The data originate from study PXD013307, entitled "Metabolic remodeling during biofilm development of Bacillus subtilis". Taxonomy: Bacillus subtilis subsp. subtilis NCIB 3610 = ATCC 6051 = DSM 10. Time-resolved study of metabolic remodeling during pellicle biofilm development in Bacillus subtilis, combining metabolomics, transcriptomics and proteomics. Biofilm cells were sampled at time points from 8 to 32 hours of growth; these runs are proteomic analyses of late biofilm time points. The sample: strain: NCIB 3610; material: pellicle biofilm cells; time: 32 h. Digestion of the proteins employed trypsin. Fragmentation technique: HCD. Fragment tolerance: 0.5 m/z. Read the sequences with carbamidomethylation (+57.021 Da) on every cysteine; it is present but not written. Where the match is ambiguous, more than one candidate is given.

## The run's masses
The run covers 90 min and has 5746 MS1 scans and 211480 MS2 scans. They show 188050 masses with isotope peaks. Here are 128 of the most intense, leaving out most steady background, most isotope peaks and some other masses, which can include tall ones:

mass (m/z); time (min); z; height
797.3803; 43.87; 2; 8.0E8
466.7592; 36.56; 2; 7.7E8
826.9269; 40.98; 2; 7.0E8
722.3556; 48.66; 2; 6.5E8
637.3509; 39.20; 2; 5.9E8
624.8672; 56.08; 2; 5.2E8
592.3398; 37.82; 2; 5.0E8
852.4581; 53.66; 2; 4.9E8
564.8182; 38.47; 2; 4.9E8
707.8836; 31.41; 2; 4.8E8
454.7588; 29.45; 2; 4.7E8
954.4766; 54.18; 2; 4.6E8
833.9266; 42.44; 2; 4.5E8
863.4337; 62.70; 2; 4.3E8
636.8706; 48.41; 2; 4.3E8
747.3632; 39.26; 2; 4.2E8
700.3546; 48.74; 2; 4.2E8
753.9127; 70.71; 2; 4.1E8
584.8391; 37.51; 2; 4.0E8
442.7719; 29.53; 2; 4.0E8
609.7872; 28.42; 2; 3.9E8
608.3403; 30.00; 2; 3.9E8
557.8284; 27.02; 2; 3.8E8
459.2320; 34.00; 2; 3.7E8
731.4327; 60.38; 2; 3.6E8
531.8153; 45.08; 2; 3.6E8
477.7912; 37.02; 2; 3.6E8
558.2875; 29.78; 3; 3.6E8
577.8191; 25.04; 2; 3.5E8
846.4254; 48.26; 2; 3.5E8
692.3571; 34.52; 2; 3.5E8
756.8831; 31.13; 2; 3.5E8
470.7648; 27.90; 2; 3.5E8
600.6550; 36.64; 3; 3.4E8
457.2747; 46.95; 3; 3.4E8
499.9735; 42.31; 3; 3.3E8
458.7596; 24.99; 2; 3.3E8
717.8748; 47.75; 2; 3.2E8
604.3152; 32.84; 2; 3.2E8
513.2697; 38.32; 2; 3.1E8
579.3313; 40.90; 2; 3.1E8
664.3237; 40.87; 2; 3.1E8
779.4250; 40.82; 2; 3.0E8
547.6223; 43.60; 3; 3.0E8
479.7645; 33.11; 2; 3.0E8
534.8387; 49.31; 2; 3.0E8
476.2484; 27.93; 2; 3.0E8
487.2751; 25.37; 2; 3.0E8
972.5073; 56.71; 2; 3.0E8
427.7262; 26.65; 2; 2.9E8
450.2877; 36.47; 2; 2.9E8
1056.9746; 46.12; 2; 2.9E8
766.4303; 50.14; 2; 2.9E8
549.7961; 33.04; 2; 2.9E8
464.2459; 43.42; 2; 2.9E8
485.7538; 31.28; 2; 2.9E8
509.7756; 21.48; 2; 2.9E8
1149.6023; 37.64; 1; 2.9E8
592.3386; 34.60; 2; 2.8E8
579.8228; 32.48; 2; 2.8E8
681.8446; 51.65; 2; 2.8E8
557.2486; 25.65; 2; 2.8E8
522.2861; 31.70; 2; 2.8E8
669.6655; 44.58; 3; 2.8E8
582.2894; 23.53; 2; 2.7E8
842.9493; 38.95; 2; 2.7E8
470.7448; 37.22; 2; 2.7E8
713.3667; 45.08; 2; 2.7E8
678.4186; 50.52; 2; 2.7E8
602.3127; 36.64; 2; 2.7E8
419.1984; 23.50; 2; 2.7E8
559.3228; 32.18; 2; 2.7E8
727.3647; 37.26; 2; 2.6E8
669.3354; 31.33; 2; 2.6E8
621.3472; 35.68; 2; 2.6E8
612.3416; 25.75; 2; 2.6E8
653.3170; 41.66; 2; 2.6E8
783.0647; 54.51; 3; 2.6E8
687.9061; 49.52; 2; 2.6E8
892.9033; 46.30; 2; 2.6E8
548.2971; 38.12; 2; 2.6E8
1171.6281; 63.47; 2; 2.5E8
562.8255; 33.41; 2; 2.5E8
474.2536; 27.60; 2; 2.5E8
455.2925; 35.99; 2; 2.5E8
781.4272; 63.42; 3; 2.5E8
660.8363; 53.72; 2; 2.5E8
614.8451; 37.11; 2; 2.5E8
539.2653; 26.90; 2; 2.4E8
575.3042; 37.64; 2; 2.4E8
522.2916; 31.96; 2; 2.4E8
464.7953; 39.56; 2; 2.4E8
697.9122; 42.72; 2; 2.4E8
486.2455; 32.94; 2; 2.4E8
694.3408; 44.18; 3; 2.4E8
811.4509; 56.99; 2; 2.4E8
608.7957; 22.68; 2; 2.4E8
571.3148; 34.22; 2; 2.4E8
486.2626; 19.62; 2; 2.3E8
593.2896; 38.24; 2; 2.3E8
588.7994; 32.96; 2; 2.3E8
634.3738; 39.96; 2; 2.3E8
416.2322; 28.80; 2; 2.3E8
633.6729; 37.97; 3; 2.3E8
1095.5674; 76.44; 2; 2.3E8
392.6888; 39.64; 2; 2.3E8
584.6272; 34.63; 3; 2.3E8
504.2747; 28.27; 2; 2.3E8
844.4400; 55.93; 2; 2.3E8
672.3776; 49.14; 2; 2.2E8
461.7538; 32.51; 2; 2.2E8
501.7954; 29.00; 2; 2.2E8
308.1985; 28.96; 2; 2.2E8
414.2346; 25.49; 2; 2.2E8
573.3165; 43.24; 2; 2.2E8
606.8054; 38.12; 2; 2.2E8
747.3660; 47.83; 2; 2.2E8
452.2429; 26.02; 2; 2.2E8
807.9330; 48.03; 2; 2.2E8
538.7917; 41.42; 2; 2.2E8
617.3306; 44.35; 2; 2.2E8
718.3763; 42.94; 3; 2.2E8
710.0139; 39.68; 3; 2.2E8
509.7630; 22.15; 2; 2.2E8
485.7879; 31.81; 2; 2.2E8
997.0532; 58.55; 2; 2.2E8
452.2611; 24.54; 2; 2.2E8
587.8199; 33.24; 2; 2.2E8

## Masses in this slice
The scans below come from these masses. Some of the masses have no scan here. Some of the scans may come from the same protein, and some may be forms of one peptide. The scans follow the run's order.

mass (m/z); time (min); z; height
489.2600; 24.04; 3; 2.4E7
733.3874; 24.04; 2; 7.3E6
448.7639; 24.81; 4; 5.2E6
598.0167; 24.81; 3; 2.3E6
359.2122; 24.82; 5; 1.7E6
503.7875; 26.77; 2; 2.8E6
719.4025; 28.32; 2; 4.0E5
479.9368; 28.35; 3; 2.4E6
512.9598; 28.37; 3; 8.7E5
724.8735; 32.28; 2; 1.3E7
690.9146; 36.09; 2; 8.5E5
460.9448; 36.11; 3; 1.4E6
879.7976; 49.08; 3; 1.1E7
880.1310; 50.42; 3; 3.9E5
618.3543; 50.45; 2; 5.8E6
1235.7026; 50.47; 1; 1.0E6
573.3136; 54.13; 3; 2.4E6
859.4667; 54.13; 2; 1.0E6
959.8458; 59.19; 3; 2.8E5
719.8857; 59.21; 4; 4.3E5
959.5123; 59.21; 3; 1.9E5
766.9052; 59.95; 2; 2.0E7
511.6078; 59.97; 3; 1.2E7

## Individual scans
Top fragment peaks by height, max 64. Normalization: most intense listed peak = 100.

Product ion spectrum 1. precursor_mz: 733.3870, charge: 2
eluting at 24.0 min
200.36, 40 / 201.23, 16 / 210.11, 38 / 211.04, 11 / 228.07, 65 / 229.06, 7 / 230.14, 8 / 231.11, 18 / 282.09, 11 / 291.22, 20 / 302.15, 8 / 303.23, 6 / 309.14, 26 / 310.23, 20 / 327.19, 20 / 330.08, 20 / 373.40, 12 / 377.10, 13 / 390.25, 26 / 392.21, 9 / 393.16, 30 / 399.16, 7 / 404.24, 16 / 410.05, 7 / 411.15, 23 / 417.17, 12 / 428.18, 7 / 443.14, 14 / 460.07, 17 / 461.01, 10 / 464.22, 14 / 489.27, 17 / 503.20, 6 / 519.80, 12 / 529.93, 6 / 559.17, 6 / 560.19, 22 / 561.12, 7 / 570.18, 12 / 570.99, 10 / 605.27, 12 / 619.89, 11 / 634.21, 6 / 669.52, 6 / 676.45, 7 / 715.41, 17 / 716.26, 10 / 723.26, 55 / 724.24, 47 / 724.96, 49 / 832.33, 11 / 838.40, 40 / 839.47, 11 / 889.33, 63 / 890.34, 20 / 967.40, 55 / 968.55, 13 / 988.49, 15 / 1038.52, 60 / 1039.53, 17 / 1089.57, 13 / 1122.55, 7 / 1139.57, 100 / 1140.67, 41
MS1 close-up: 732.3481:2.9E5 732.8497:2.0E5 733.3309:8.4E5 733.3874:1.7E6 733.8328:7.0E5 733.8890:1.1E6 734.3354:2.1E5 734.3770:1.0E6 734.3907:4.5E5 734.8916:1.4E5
Explained peaks:
  210.11 b2-H2O
  228.07 b2
  309.14 b3-H2O
  327.19 b3
  390.25 y3
  410.05 b4-H2O
  411.15 b4-NH3
  428.18 b4
  489.27 y4
  519.80 y9++
  560.19 y5
  561.12 y5 13C
  570.18 y10++
  619.89 y11++
  669.52 y12++
  723.26 y6
  838.40 y7
  839.47 y7 13C
  889.33 b8-NH3
  890.34 b8-NH3 13C
  967.40 y8
  968.55 y8 13C
  1038.52 y9
  1039.53 y9 13C
  1122.55 y10-NH3
  1139.57 y10
  1140.67 y10 13C
Peptide call: QVVTAEDYAVSKR
Assignment confidence: firm, 99%
Source protein: Phosphoglucomutase (pgcA, P18159)

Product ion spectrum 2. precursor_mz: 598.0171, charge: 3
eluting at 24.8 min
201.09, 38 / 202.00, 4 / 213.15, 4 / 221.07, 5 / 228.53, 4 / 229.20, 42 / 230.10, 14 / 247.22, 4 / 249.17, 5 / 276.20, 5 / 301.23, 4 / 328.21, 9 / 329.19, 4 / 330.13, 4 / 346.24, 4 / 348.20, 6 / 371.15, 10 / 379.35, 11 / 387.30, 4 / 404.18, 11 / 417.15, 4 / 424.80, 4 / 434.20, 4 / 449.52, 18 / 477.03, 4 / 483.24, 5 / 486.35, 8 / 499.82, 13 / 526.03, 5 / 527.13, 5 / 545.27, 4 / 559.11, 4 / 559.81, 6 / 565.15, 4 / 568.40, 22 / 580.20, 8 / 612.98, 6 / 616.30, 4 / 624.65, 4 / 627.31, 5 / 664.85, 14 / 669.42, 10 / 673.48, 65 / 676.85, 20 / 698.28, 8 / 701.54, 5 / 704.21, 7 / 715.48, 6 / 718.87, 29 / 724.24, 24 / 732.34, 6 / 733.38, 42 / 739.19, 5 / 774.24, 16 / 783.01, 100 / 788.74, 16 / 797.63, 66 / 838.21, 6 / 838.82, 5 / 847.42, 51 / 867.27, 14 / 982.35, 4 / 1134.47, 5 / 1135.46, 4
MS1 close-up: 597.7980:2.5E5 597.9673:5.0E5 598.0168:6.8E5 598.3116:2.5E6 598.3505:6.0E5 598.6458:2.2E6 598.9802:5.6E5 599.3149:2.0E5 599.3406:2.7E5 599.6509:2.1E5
Explained peaks:
  328.21 b3-H2O or y5++
  346.24 b3
  379.35 y10+++
  499.82 y9++
  568.40 y10++
  664.85 y12-NH3++ or y12-H2O++
  673.48 y12++
  724.24 y13++
  797.63 y14++
  847.42 y15++
Peptide call: VVFTPLHGTANKPVRR
Assignment confidence: firm, 99%
Source protein: Phosphoglucomutase (pgcA, P18159)

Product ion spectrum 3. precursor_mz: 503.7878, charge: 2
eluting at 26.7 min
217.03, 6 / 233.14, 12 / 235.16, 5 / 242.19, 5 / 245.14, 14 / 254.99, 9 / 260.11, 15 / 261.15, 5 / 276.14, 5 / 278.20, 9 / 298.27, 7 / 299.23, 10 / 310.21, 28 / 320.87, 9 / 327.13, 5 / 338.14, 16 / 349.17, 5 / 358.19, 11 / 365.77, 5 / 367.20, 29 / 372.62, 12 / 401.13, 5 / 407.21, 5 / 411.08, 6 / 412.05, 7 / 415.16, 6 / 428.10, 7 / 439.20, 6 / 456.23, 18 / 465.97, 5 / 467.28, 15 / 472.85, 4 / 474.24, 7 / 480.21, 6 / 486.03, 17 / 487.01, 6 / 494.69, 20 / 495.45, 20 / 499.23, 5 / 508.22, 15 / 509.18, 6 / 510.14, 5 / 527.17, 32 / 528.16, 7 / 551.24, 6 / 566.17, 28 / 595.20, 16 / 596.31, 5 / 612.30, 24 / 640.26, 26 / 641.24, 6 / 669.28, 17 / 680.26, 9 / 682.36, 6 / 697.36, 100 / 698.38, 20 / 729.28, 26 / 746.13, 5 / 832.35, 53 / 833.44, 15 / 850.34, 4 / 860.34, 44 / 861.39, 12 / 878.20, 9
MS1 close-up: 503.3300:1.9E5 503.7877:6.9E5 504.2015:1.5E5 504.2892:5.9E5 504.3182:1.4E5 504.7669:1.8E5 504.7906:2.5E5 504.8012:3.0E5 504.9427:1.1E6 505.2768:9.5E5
Explained peaks:
  276.14 y5++
  299.23 a3
  310.21 y2 or b3-NH3
  320.87 b6++
  327.13 b3
  367.20 y3
  439.20 b4-NH3
  456.23 b4
  480.21 y4
  494.69 parent-H2O++
  499.23 a5
  527.17 b5
  528.16 b5 13C
  551.24 y5
  640.26 b6
  641.24 b6 13C
  680.26 y6
  697.36 b7
  698.38 b7 13C
  850.34 y8
  860.34 b8
  861.39 b8 13C
Peptide call: RGLEALGYK
Assignment confidence: firm, 99%
Source protein: Phosphoglucomutase (pgcA, P18159)

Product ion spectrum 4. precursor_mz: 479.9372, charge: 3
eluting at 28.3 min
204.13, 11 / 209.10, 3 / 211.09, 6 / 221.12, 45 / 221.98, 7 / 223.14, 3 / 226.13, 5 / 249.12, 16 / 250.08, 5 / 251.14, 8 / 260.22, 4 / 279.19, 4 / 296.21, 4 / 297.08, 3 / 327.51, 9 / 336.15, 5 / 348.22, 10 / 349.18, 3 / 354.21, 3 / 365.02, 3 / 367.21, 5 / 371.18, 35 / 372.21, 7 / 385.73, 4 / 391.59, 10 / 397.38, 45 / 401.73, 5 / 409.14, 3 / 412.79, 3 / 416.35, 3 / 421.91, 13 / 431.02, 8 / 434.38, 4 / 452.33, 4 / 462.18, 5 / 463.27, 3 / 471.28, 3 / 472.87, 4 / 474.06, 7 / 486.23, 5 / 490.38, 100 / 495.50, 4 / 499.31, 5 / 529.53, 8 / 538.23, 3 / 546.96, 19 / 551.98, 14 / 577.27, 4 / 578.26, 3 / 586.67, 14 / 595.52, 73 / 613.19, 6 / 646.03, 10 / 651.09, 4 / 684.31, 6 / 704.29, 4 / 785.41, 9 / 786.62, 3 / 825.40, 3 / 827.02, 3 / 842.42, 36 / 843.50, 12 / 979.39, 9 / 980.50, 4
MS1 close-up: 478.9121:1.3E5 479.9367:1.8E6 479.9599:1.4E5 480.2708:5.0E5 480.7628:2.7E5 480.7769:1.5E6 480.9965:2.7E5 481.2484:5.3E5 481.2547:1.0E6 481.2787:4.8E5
Explained peaks:
  221.12 a2
  249.12 b2
  327.51 b6++ or y9+++
  354.21 y3-NH3
  371.18 y3
  372.21 y3 13C
  397.38 y11+++
  421.91 y8++
  490.38 y9++
  499.31 y4
  546.96 y10++
  595.52 y11++
  646.03 y12++
  684.31 y6
  785.41 y7
  825.40 b8
  842.42 y8
  843.50 y8 13C
  979.39 y9
  980.50 y9 13C
Peptide call: FTPLHGTANKPVR
Assignment confidence: firm, 99%
Source protein: Phosphoglucomutase (pgcA, P18159)

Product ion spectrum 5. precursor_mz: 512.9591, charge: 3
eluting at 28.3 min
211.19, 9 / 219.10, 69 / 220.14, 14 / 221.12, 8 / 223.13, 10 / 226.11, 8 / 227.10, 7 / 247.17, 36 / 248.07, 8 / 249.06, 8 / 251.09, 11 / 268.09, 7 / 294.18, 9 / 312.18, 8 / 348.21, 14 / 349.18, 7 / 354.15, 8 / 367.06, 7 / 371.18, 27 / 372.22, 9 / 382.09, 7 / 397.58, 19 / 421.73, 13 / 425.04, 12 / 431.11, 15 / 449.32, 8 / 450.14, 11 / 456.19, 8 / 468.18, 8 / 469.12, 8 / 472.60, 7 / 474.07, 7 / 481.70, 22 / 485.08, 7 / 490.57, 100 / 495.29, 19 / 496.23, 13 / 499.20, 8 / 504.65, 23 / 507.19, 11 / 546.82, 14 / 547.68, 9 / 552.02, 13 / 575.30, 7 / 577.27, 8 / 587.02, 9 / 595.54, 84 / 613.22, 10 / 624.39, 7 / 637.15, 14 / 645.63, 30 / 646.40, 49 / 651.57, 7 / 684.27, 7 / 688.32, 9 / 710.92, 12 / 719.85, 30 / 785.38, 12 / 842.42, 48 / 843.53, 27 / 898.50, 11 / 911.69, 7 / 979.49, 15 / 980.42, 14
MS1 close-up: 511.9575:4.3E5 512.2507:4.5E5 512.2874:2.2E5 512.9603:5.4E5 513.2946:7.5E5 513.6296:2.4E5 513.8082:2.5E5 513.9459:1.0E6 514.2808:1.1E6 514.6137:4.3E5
Relative to scan 4, the neutral mass is about 99.07 Da heavier. The two peak together, so the shorter may have broken off the longer in the ion source. The peaks in common include scan 4's y6, y7, y8, y8++, y9, y9++, y10++ and y11++.
Explained peaks:
  219.10 a2
  247.17 b2
  348.21 b3 or b6++
  354.15 y3-NH3
  371.18 y3
  372.22 y3 13C
  421.73 y8++
  431.11 y12+++
  490.57 y9++
  499.20 y4
  507.19 parent-H2O+++
  546.82 y10++
  595.54 y11++
  613.22 y5
  684.27 y6
  719.85 y13++
  785.38 y7
  842.42 y8
  843.53 y8 13C
  979.49 y9
Peptide call: VFTPLHGTANKPVR
Assignment confidence: firm, 99%
Source protein: Phosphoglucomutase (pgcA, P18159)

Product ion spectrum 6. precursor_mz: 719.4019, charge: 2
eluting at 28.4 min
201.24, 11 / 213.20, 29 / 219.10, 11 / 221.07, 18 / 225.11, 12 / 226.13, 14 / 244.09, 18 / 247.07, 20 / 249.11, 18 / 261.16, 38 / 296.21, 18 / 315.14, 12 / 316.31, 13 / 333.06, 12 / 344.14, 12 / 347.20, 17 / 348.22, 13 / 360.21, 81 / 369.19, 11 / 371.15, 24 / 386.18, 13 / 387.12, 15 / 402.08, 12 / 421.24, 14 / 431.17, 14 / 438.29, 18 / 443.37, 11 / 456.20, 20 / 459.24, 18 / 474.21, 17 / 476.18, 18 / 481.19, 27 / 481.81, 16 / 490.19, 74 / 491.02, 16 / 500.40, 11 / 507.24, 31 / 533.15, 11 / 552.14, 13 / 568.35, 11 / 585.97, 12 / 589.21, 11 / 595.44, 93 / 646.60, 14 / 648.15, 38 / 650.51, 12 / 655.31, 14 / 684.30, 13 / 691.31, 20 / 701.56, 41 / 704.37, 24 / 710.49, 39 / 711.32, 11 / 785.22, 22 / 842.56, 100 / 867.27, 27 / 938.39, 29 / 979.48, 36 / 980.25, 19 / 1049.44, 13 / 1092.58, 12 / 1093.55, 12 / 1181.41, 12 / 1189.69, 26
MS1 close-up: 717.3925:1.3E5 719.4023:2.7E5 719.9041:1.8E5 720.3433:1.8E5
The same neutral mass as scan 4, in a different charge state and at about the same time. Recurring here: that scan's b2, y3, y6, y7, y8, y9 and y9++.
Explained peaks:
  221.07 a2
  249.11 b2
  371.15 y3
  431.17 a4
  459.24 b4
  481.19 y4-H2O or y9-H2O++
  490.19 y9++
  568.35 a5
  595.44 y11++ or y5-H2O
  684.30 y6
  710.49 parent-H2O++
  785.22 y7
  842.56 y8
  979.48 y9
  1049.44 b10-H2O
  1092.58 y10
  1189.69 y11
Peptide call: FTPLHGTANKPVR
Assignment confidence: firm, 99%
Source protein: Phosphoglucomutase (pgcA, P18159)

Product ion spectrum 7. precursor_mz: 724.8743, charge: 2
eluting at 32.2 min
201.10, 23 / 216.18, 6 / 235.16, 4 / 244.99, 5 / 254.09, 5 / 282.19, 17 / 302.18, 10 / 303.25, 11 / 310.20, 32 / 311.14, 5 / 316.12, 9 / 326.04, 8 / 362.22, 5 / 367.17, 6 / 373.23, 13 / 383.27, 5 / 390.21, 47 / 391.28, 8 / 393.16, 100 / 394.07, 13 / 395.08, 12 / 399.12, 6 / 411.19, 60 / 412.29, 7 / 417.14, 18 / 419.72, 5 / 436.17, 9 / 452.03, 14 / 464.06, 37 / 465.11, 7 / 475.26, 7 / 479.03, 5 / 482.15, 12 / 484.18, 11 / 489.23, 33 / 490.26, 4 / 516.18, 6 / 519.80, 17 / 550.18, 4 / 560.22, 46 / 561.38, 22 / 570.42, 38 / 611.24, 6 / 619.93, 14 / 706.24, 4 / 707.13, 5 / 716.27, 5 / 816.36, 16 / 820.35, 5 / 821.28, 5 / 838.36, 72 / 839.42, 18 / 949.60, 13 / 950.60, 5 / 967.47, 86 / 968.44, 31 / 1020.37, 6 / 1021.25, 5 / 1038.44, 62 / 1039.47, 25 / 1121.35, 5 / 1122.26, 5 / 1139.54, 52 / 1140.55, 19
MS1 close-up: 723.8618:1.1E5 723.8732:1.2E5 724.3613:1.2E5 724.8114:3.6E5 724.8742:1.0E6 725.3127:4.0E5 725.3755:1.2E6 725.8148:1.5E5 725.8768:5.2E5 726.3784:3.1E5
Compared with scan 1, the neutral mass is about 17.03 Da lighter. Shared peaks include scan 1's y5, y7, y8, y9, y9++, y10, y10++ and y11++. Shifted by that mass: scan 1's b3 to 310.20, b4 to 411.19.
Explained peaks:
  282.19 a3
  303.25 y2
  310.20 b3
  362.22 y6++
  373.23 y3-NH3
  383.27 a4
  390.21 y3
  391.28 y3 13C
  393.16 b4-H2O
  411.19 b4
  412.29 b4 13C
  419.72 y7++
  482.15 b5
  484.18 y8++
  489.23 y4
  490.26 y4 13C
  519.80 y9++
  560.22 y5
  561.38 y5 13C
  570.42 y10++
  611.24 b6
  619.93 y11++
  820.35 y7-H2O
  838.36 y7
  839.42 y7 13C
  967.47 y8
  968.44 y8 13C
  1038.44 y9
  1039.47 y9 13C
  1139.54 y10
  1140.55 y10 13C
Peptide call: [Gln->pyro-Glu]-QVVTAEDYAVSKR
Assignment confidence: firm, 99%
Source protein: Phosphoglucomutase (pgcA, P18159)

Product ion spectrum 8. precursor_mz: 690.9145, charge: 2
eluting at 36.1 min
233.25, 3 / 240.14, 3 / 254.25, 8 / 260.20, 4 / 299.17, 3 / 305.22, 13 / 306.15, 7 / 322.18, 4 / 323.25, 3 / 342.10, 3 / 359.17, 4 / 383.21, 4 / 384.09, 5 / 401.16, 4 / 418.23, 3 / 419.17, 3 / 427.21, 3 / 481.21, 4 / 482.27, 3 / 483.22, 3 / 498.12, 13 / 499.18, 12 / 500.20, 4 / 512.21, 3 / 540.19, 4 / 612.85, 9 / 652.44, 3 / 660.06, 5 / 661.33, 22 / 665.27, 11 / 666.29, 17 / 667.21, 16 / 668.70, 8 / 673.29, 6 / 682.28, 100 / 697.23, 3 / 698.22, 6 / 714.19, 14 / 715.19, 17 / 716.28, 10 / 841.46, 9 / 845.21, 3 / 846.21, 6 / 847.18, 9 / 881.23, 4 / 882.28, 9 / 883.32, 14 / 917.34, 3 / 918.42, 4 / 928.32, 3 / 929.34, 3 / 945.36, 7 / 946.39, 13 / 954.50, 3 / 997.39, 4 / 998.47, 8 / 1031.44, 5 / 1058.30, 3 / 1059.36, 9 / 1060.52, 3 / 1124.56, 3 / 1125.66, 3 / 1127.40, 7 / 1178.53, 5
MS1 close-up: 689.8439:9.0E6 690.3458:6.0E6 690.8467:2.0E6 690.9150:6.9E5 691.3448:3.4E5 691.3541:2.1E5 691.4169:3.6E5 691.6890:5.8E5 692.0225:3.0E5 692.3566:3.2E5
Explained peaks:
  240.14 b2-NH3
  260.20 y2
  359.17 y3
  427.21 b4
  682.28 parent-H2O++
  841.46 y8
  954.50 y9
  1124.56 y11
  1125.66 y11 13C
Peptide call: KQGILPDNGVVLK
Assignment confidence: good, 90%
Source protein: Phosphoglucomutase (pgcA, P18159)

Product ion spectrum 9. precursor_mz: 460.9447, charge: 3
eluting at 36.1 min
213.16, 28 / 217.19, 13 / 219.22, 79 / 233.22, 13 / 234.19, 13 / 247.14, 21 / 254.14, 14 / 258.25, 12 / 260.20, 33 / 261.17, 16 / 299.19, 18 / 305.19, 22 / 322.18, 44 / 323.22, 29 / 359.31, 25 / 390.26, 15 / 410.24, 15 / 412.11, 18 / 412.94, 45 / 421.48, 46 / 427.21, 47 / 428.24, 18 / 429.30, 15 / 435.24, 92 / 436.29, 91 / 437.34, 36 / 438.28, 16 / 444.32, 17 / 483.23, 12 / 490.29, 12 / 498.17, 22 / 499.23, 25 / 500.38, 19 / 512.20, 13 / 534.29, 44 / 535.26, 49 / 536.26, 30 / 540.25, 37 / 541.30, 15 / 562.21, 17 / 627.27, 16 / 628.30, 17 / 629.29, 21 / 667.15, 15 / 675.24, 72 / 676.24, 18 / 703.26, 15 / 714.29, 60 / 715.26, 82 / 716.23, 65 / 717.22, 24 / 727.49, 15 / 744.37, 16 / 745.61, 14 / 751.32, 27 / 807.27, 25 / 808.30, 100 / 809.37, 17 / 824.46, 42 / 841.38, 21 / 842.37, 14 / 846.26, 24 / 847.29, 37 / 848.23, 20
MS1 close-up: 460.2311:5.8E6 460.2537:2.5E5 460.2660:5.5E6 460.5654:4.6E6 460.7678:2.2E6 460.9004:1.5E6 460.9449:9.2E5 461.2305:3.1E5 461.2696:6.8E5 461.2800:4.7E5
Same neutral mass as scan 8, in a different charge state and at about the same time. Recurring here: scan 8's b4, y2, y3 and y8.
Explained peaks:
  260.20 y2
  359.31 y3
  410.24 b4-NH3
  421.48 y8++
  427.21 b4
  428.24 b4 13C
  534.29 y10++
  540.25 b5
  541.30 b5 13C
  629.29 y6
  744.37 y7
  841.38 y8
  842.37 y8 13C
Peptide call: KQGILPDNGVVLK
Assignment confidence: firm, 99%
Source protein: Phosphoglucomutase (pgcA, P18159)

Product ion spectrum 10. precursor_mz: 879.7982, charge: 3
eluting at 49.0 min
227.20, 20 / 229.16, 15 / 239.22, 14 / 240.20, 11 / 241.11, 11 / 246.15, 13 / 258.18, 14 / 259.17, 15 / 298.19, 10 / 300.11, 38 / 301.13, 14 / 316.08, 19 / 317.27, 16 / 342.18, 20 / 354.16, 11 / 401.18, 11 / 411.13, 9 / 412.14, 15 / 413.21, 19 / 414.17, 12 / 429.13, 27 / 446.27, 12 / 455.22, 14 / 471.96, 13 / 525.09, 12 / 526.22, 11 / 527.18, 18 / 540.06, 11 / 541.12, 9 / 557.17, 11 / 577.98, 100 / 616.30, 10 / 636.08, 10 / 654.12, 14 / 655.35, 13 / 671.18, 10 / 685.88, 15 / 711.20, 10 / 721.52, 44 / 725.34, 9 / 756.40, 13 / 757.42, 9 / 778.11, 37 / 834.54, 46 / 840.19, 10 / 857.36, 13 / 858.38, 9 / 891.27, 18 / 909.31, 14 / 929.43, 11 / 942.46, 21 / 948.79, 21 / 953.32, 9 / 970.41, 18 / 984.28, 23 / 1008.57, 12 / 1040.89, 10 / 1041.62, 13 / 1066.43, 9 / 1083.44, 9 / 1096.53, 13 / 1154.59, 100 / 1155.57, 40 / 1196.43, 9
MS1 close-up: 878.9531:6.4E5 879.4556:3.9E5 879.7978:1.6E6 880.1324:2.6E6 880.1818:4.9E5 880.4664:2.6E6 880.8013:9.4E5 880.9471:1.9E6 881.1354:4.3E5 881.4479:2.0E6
Explained peaks:
  229.16 y2-NH3
  246.15 y2
  300.11 b3
  401.18 a4
  411.13 b4-H2O
  413.21 y4-NH3
  429.13 b4
  471.96 y9++
  557.17 b5
  577.98 y11++
  671.18 b6
  685.88 y13++
  721.52 y14++
  756.40 y7
  778.11 y15++
  834.54 y16++
  857.36 b8
  858.38 b8 13C
  891.27 y17++
  942.46 y9
  948.79 y18++
  970.41 b9
  984.28 y19++
  1066.43 b10-NH3
  1083.44 b10
  1154.59 y11
  1155.57 y11 13C
  1196.43 b23++ or b11
Peptide call: LGEEQNADILIATDPDADRLGIAVK
Assignment confidence: firm, 99%
Source protein: Phosphoglucomutase (pgcA, P18159)

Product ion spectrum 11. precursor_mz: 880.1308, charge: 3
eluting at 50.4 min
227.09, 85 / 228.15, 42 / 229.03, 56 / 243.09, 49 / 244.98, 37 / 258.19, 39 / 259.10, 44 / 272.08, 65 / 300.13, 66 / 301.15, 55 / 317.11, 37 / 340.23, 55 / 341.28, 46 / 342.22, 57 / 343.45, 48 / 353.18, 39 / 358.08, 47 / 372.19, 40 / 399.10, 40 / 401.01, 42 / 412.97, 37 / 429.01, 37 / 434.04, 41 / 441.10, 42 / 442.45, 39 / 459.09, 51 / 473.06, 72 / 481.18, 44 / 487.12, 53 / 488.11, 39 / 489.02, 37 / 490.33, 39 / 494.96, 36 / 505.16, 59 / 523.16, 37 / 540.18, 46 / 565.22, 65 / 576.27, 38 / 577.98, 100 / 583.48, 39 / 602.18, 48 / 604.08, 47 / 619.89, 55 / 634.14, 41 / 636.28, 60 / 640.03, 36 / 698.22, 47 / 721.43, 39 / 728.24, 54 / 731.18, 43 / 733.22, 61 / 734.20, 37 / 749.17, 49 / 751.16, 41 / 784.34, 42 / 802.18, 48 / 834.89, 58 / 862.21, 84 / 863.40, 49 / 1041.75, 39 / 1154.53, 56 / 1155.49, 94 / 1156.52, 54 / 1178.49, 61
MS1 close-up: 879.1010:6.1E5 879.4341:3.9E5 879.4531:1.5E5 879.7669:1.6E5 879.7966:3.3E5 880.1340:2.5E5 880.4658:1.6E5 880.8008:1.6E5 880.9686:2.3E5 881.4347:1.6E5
Explained peaks: nothing assigned
Peptide call: unassigned

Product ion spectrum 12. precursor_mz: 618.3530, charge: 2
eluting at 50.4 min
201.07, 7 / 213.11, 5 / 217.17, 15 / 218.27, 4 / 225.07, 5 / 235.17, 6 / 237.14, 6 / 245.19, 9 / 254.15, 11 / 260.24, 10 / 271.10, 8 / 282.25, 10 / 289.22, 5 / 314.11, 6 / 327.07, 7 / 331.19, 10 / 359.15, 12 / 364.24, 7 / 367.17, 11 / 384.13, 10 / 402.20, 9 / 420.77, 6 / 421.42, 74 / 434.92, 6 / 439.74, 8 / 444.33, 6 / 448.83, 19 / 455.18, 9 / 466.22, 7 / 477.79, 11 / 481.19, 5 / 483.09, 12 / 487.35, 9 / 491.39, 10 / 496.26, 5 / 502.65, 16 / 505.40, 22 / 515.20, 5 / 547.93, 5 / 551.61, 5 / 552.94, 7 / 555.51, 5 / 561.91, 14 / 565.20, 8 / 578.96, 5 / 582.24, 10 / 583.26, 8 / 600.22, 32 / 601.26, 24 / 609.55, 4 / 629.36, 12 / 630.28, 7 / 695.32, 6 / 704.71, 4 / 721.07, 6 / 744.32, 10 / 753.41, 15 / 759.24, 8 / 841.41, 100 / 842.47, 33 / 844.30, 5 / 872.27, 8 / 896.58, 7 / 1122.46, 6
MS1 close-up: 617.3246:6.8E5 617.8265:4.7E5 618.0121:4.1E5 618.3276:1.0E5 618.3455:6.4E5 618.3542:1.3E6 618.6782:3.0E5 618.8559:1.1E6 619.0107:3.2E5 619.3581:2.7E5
Against scan 9, the neutral mass is about 145.12 Da lighter. Recurring here: scan 9's y2, y3, y6, y7, y8 and y8++. Moved by the same mass: scan 9's b4 to 282.25 (b3 here).
Explained peaks:
  254.15 a3
  260.24 y2
  282.25 b3
  359.15 y3
  367.17 a4
  421.42 y8++
  477.79 y9++
  515.20 y5
  629.36 y6
  744.32 y7
  841.41 y8
  842.47 y8 13C
Peptide call: [Gln->pyro-Glu]-QGILPDNGVVLK
Assignment confidence: firm, 99%
Source protein: Phosphoglucomutase (pgcA, P18159)

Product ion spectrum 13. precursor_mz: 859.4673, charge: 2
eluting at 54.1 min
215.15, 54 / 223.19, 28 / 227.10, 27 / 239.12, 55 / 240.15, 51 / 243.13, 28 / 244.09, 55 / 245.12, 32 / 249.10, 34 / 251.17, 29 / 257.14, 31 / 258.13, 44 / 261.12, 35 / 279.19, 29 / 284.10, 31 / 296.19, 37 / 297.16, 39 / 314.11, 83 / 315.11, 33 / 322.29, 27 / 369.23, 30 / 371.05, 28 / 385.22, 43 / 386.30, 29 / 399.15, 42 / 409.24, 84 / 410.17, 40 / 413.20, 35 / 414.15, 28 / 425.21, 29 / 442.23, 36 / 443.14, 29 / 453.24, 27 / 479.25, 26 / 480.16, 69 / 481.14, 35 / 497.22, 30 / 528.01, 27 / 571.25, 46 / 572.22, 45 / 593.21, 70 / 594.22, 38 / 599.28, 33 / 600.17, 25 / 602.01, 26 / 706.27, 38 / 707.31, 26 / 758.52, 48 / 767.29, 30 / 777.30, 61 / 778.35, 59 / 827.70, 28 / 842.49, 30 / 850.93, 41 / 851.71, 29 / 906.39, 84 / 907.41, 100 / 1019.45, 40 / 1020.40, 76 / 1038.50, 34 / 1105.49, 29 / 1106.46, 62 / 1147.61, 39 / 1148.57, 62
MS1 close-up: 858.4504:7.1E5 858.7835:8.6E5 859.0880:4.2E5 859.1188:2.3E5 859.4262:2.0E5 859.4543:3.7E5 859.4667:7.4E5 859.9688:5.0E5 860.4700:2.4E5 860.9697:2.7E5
Explained peaks:
  314.11 b3
  322.29 y2
  371.05 b4
  409.24 y3
  425.21 b5-NH3
  442.23 b5
  480.16 y4
  571.25 b6
  593.21 y5
  706.27 y6
  777.30 y7
  906.39 y8
  1019.45 y9
  1147.61 y10
Peptide call: GKQGAEQIEAILASFR
Assignment confidence: firm, 99%
Source protein: Phosphoglucomutase (pgcA, P18159)

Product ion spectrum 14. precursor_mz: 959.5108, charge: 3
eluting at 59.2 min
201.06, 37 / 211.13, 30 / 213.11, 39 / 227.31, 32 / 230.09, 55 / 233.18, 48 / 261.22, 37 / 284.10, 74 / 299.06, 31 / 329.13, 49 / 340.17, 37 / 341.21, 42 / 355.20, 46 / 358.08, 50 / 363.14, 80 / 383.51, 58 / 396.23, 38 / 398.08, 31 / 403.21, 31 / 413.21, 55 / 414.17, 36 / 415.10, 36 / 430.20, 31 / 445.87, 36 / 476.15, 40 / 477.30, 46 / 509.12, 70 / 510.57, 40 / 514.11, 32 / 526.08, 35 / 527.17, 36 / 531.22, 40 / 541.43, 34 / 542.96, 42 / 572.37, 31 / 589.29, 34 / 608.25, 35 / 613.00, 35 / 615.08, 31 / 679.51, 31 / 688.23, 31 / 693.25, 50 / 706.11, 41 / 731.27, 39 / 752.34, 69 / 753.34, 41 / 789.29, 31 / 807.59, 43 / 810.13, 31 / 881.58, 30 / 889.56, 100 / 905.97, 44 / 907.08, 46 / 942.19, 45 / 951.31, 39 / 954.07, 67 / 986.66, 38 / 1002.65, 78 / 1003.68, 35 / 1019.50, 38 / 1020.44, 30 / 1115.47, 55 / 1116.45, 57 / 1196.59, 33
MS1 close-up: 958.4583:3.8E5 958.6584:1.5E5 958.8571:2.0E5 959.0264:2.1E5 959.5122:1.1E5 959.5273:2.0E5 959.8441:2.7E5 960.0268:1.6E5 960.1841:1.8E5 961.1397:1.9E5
Explained peaks:
  230.09 b2
  358.08 b3
  363.14 y3
  476.15 y4
  589.29 y5
  752.34 y6
  753.34 y6 13C
  789.29 b15++ or b7-H2O
  881.58 b17++
  889.56 y7
  1002.65 y8
  1003.68 y8 13C
  1019.50 b9
  1020.44 b9 13C
  1115.47 y9
Peptide call: NDQGKYTVLTGNQTGALLLHYLLSEK
Assignment confidence: firm, 99%
Source protein: Phosphoglucomutase (pgcA, P18159)

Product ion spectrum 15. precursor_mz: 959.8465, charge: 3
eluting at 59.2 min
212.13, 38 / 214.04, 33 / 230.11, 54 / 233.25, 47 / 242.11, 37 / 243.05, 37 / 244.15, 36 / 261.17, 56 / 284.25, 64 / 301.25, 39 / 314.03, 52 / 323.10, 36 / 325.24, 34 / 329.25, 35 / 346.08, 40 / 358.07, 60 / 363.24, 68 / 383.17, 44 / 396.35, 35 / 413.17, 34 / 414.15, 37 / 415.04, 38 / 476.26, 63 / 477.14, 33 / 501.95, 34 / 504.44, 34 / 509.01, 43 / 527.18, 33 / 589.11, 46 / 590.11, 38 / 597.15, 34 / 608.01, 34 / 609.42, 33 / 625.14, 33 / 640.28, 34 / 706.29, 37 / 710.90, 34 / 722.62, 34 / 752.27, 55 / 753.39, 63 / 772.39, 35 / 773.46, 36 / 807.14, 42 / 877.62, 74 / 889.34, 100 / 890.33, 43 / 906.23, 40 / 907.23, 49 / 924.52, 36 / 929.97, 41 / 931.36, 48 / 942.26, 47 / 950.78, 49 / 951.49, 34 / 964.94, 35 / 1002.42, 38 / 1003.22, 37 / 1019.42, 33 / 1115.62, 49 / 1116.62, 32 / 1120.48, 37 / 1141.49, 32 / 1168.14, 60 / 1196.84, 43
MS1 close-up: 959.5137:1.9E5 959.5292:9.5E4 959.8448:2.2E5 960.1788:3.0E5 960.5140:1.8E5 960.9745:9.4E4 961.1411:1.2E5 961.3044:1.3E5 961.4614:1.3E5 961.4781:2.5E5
Explained peaks:
  230.11 b2
  358.07 b3
  363.24 y3
  415.04 b4
  476.26 y4
  706.29 b6
  752.27 y6
  889.34 y7
  890.33 y7 13C
  906.23 b8
  1002.42 y8
  1019.42 b9
  1115.62 y9
  1116.62 y9 13C
  1120.48 b10
Peptide call: NDQGKYTVLTGNQTGALLLHYLLSEK as its M+1 isotope
Assignment confidence: fair, 70%
Other contenders: NDQGKYTVLTGN[Deamidated]QTGALLLHYLLSEK (speculative, 20%); NDQGKYTVLTGNQ[Deamidated]TGALLLHYLLSEK (speculative, 10%)
Deamidation and a 13C precursor both add about 1 Da.
Source protein: Phosphoglucomutase (pgcA, P18159)

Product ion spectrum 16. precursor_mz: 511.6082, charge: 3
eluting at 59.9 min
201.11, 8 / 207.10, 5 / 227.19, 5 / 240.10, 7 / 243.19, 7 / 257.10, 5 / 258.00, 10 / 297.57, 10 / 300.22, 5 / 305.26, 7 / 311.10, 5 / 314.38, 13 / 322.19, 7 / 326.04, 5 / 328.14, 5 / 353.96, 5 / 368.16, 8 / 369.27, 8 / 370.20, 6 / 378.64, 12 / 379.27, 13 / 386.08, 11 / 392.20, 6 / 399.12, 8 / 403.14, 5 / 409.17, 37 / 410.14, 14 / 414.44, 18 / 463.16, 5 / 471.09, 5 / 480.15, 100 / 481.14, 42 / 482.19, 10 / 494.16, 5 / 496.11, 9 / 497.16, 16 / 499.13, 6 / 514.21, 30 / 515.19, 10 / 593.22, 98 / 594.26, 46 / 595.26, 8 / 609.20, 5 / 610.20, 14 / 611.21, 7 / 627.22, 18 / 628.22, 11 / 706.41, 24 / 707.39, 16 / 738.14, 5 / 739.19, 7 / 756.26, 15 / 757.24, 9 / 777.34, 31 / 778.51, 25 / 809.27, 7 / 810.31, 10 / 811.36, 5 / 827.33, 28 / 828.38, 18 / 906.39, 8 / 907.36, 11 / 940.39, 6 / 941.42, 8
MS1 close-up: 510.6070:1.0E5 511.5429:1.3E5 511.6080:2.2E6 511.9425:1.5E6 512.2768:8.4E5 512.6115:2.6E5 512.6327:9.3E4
Relative to scan 13, this peptide measures about 185.12 Da lighter. Shared peaks include that scan's y2, y3, y4, y5, y6, y7 and y8. Shifted by that mass: scan 13's b5 to 257.10 (b3 here), b6 to 386.08 (b4 here).
Explained peaks:
  240.10 b3-NH3
  257.10 b3
  322.19 y2
  368.16 b4-H2O
  378.64 b7++
  386.08 b4
  392.20 y3-NH3
  409.17 y3
  410.14 y3 13C
  414.44 b8++
  463.16 y4-NH3
  480.15 y4
  481.14 y4 13C
  496.11 b5-H2O
  497.16 b5-NH3
  514.21 b5
  515.19 b5 13C
  593.22 y5
  594.26 y5 13C
  609.20 b6-H2O
  610.20 b6-NH3
  611.21 b6-NH3 13C
  627.22 b6
  706.41 y6
  756.26 b7
  757.24 b7 13C
  777.34 y7
  809.27 b8-H2O
  810.31 b8-NH3
  811.36 b8-NH3 13C
  827.33 b8
  828.38 b8 13C
  906.39 y8
  940.39 b9
Peptide call: QGAEQIEAILASFR
Assignment confidence: firm, 99%
Source protein: Phosphoglucomutase (pgcA, P18159)

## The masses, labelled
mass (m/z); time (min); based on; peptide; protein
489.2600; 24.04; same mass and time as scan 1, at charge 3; QVVTAEDYAVSKR; pgcA
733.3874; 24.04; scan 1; QVVTAEDYAVSKR; pgcA
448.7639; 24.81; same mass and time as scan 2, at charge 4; VVFTPLHGTANKPVRR; pgcA
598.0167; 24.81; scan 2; VVFTPLHGTANKPVRR; pgcA
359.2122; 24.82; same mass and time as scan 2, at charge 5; VVFTPLHGTANKPVRR; pgcA
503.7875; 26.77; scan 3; RGLEALGYK; pgcA
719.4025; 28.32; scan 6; FTPLHGTANKPVR; pgcA
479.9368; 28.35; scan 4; FTPLHGTANKPVR; pgcA
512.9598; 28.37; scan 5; VFTPLHGTANKPVR; pgcA
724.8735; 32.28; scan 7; [Gln->pyro-Glu]-QVVTAEDYAVSKR; pgcA
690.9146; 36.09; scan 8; KQGILPDNGVVLK; pgcA
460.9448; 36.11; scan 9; KQGILPDNGVVLK; pgcA
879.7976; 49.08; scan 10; LGEEQNADILIATDPDADRLGIAVK; pgcA
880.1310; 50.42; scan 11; no label; -
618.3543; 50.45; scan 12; [Gln->pyro-Glu]-QGILPDNGVVLK; pgcA
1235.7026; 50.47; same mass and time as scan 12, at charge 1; [Gln->pyro-Glu]-QGILPDNGVVLK; pgcA
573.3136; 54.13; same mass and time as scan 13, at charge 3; GKQGAEQIEAILASFR; pgcA
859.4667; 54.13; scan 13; GKQGAEQIEAILASFR; pgcA
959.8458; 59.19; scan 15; NDQGKYTVLTGNQTGALLLHYLLSEK as its M+1 isotope (uncertain); pgcA
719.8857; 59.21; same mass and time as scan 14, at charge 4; NDQGKYTVLTGNQTGALLLHYLLSEK; pgcA
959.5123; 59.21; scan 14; NDQGKYTVLTGNQTGALLLHYLLSEK; pgcA
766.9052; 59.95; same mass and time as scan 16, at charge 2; QGAEQIEAILASFR; pgcA
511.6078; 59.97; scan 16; QGAEQIEAILASFR; pgcA

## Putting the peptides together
- Scans 1, 2, 3, 4, 5, 6, 7, 8, 9, 10, 12, 13, 14, 15 and 16: 11 peptides of Phosphoglucomutase (pgcA, P18159). These scans cover residues 232-255, 290-340, 342-354, 465-480 and 491-503 of its 581 residues.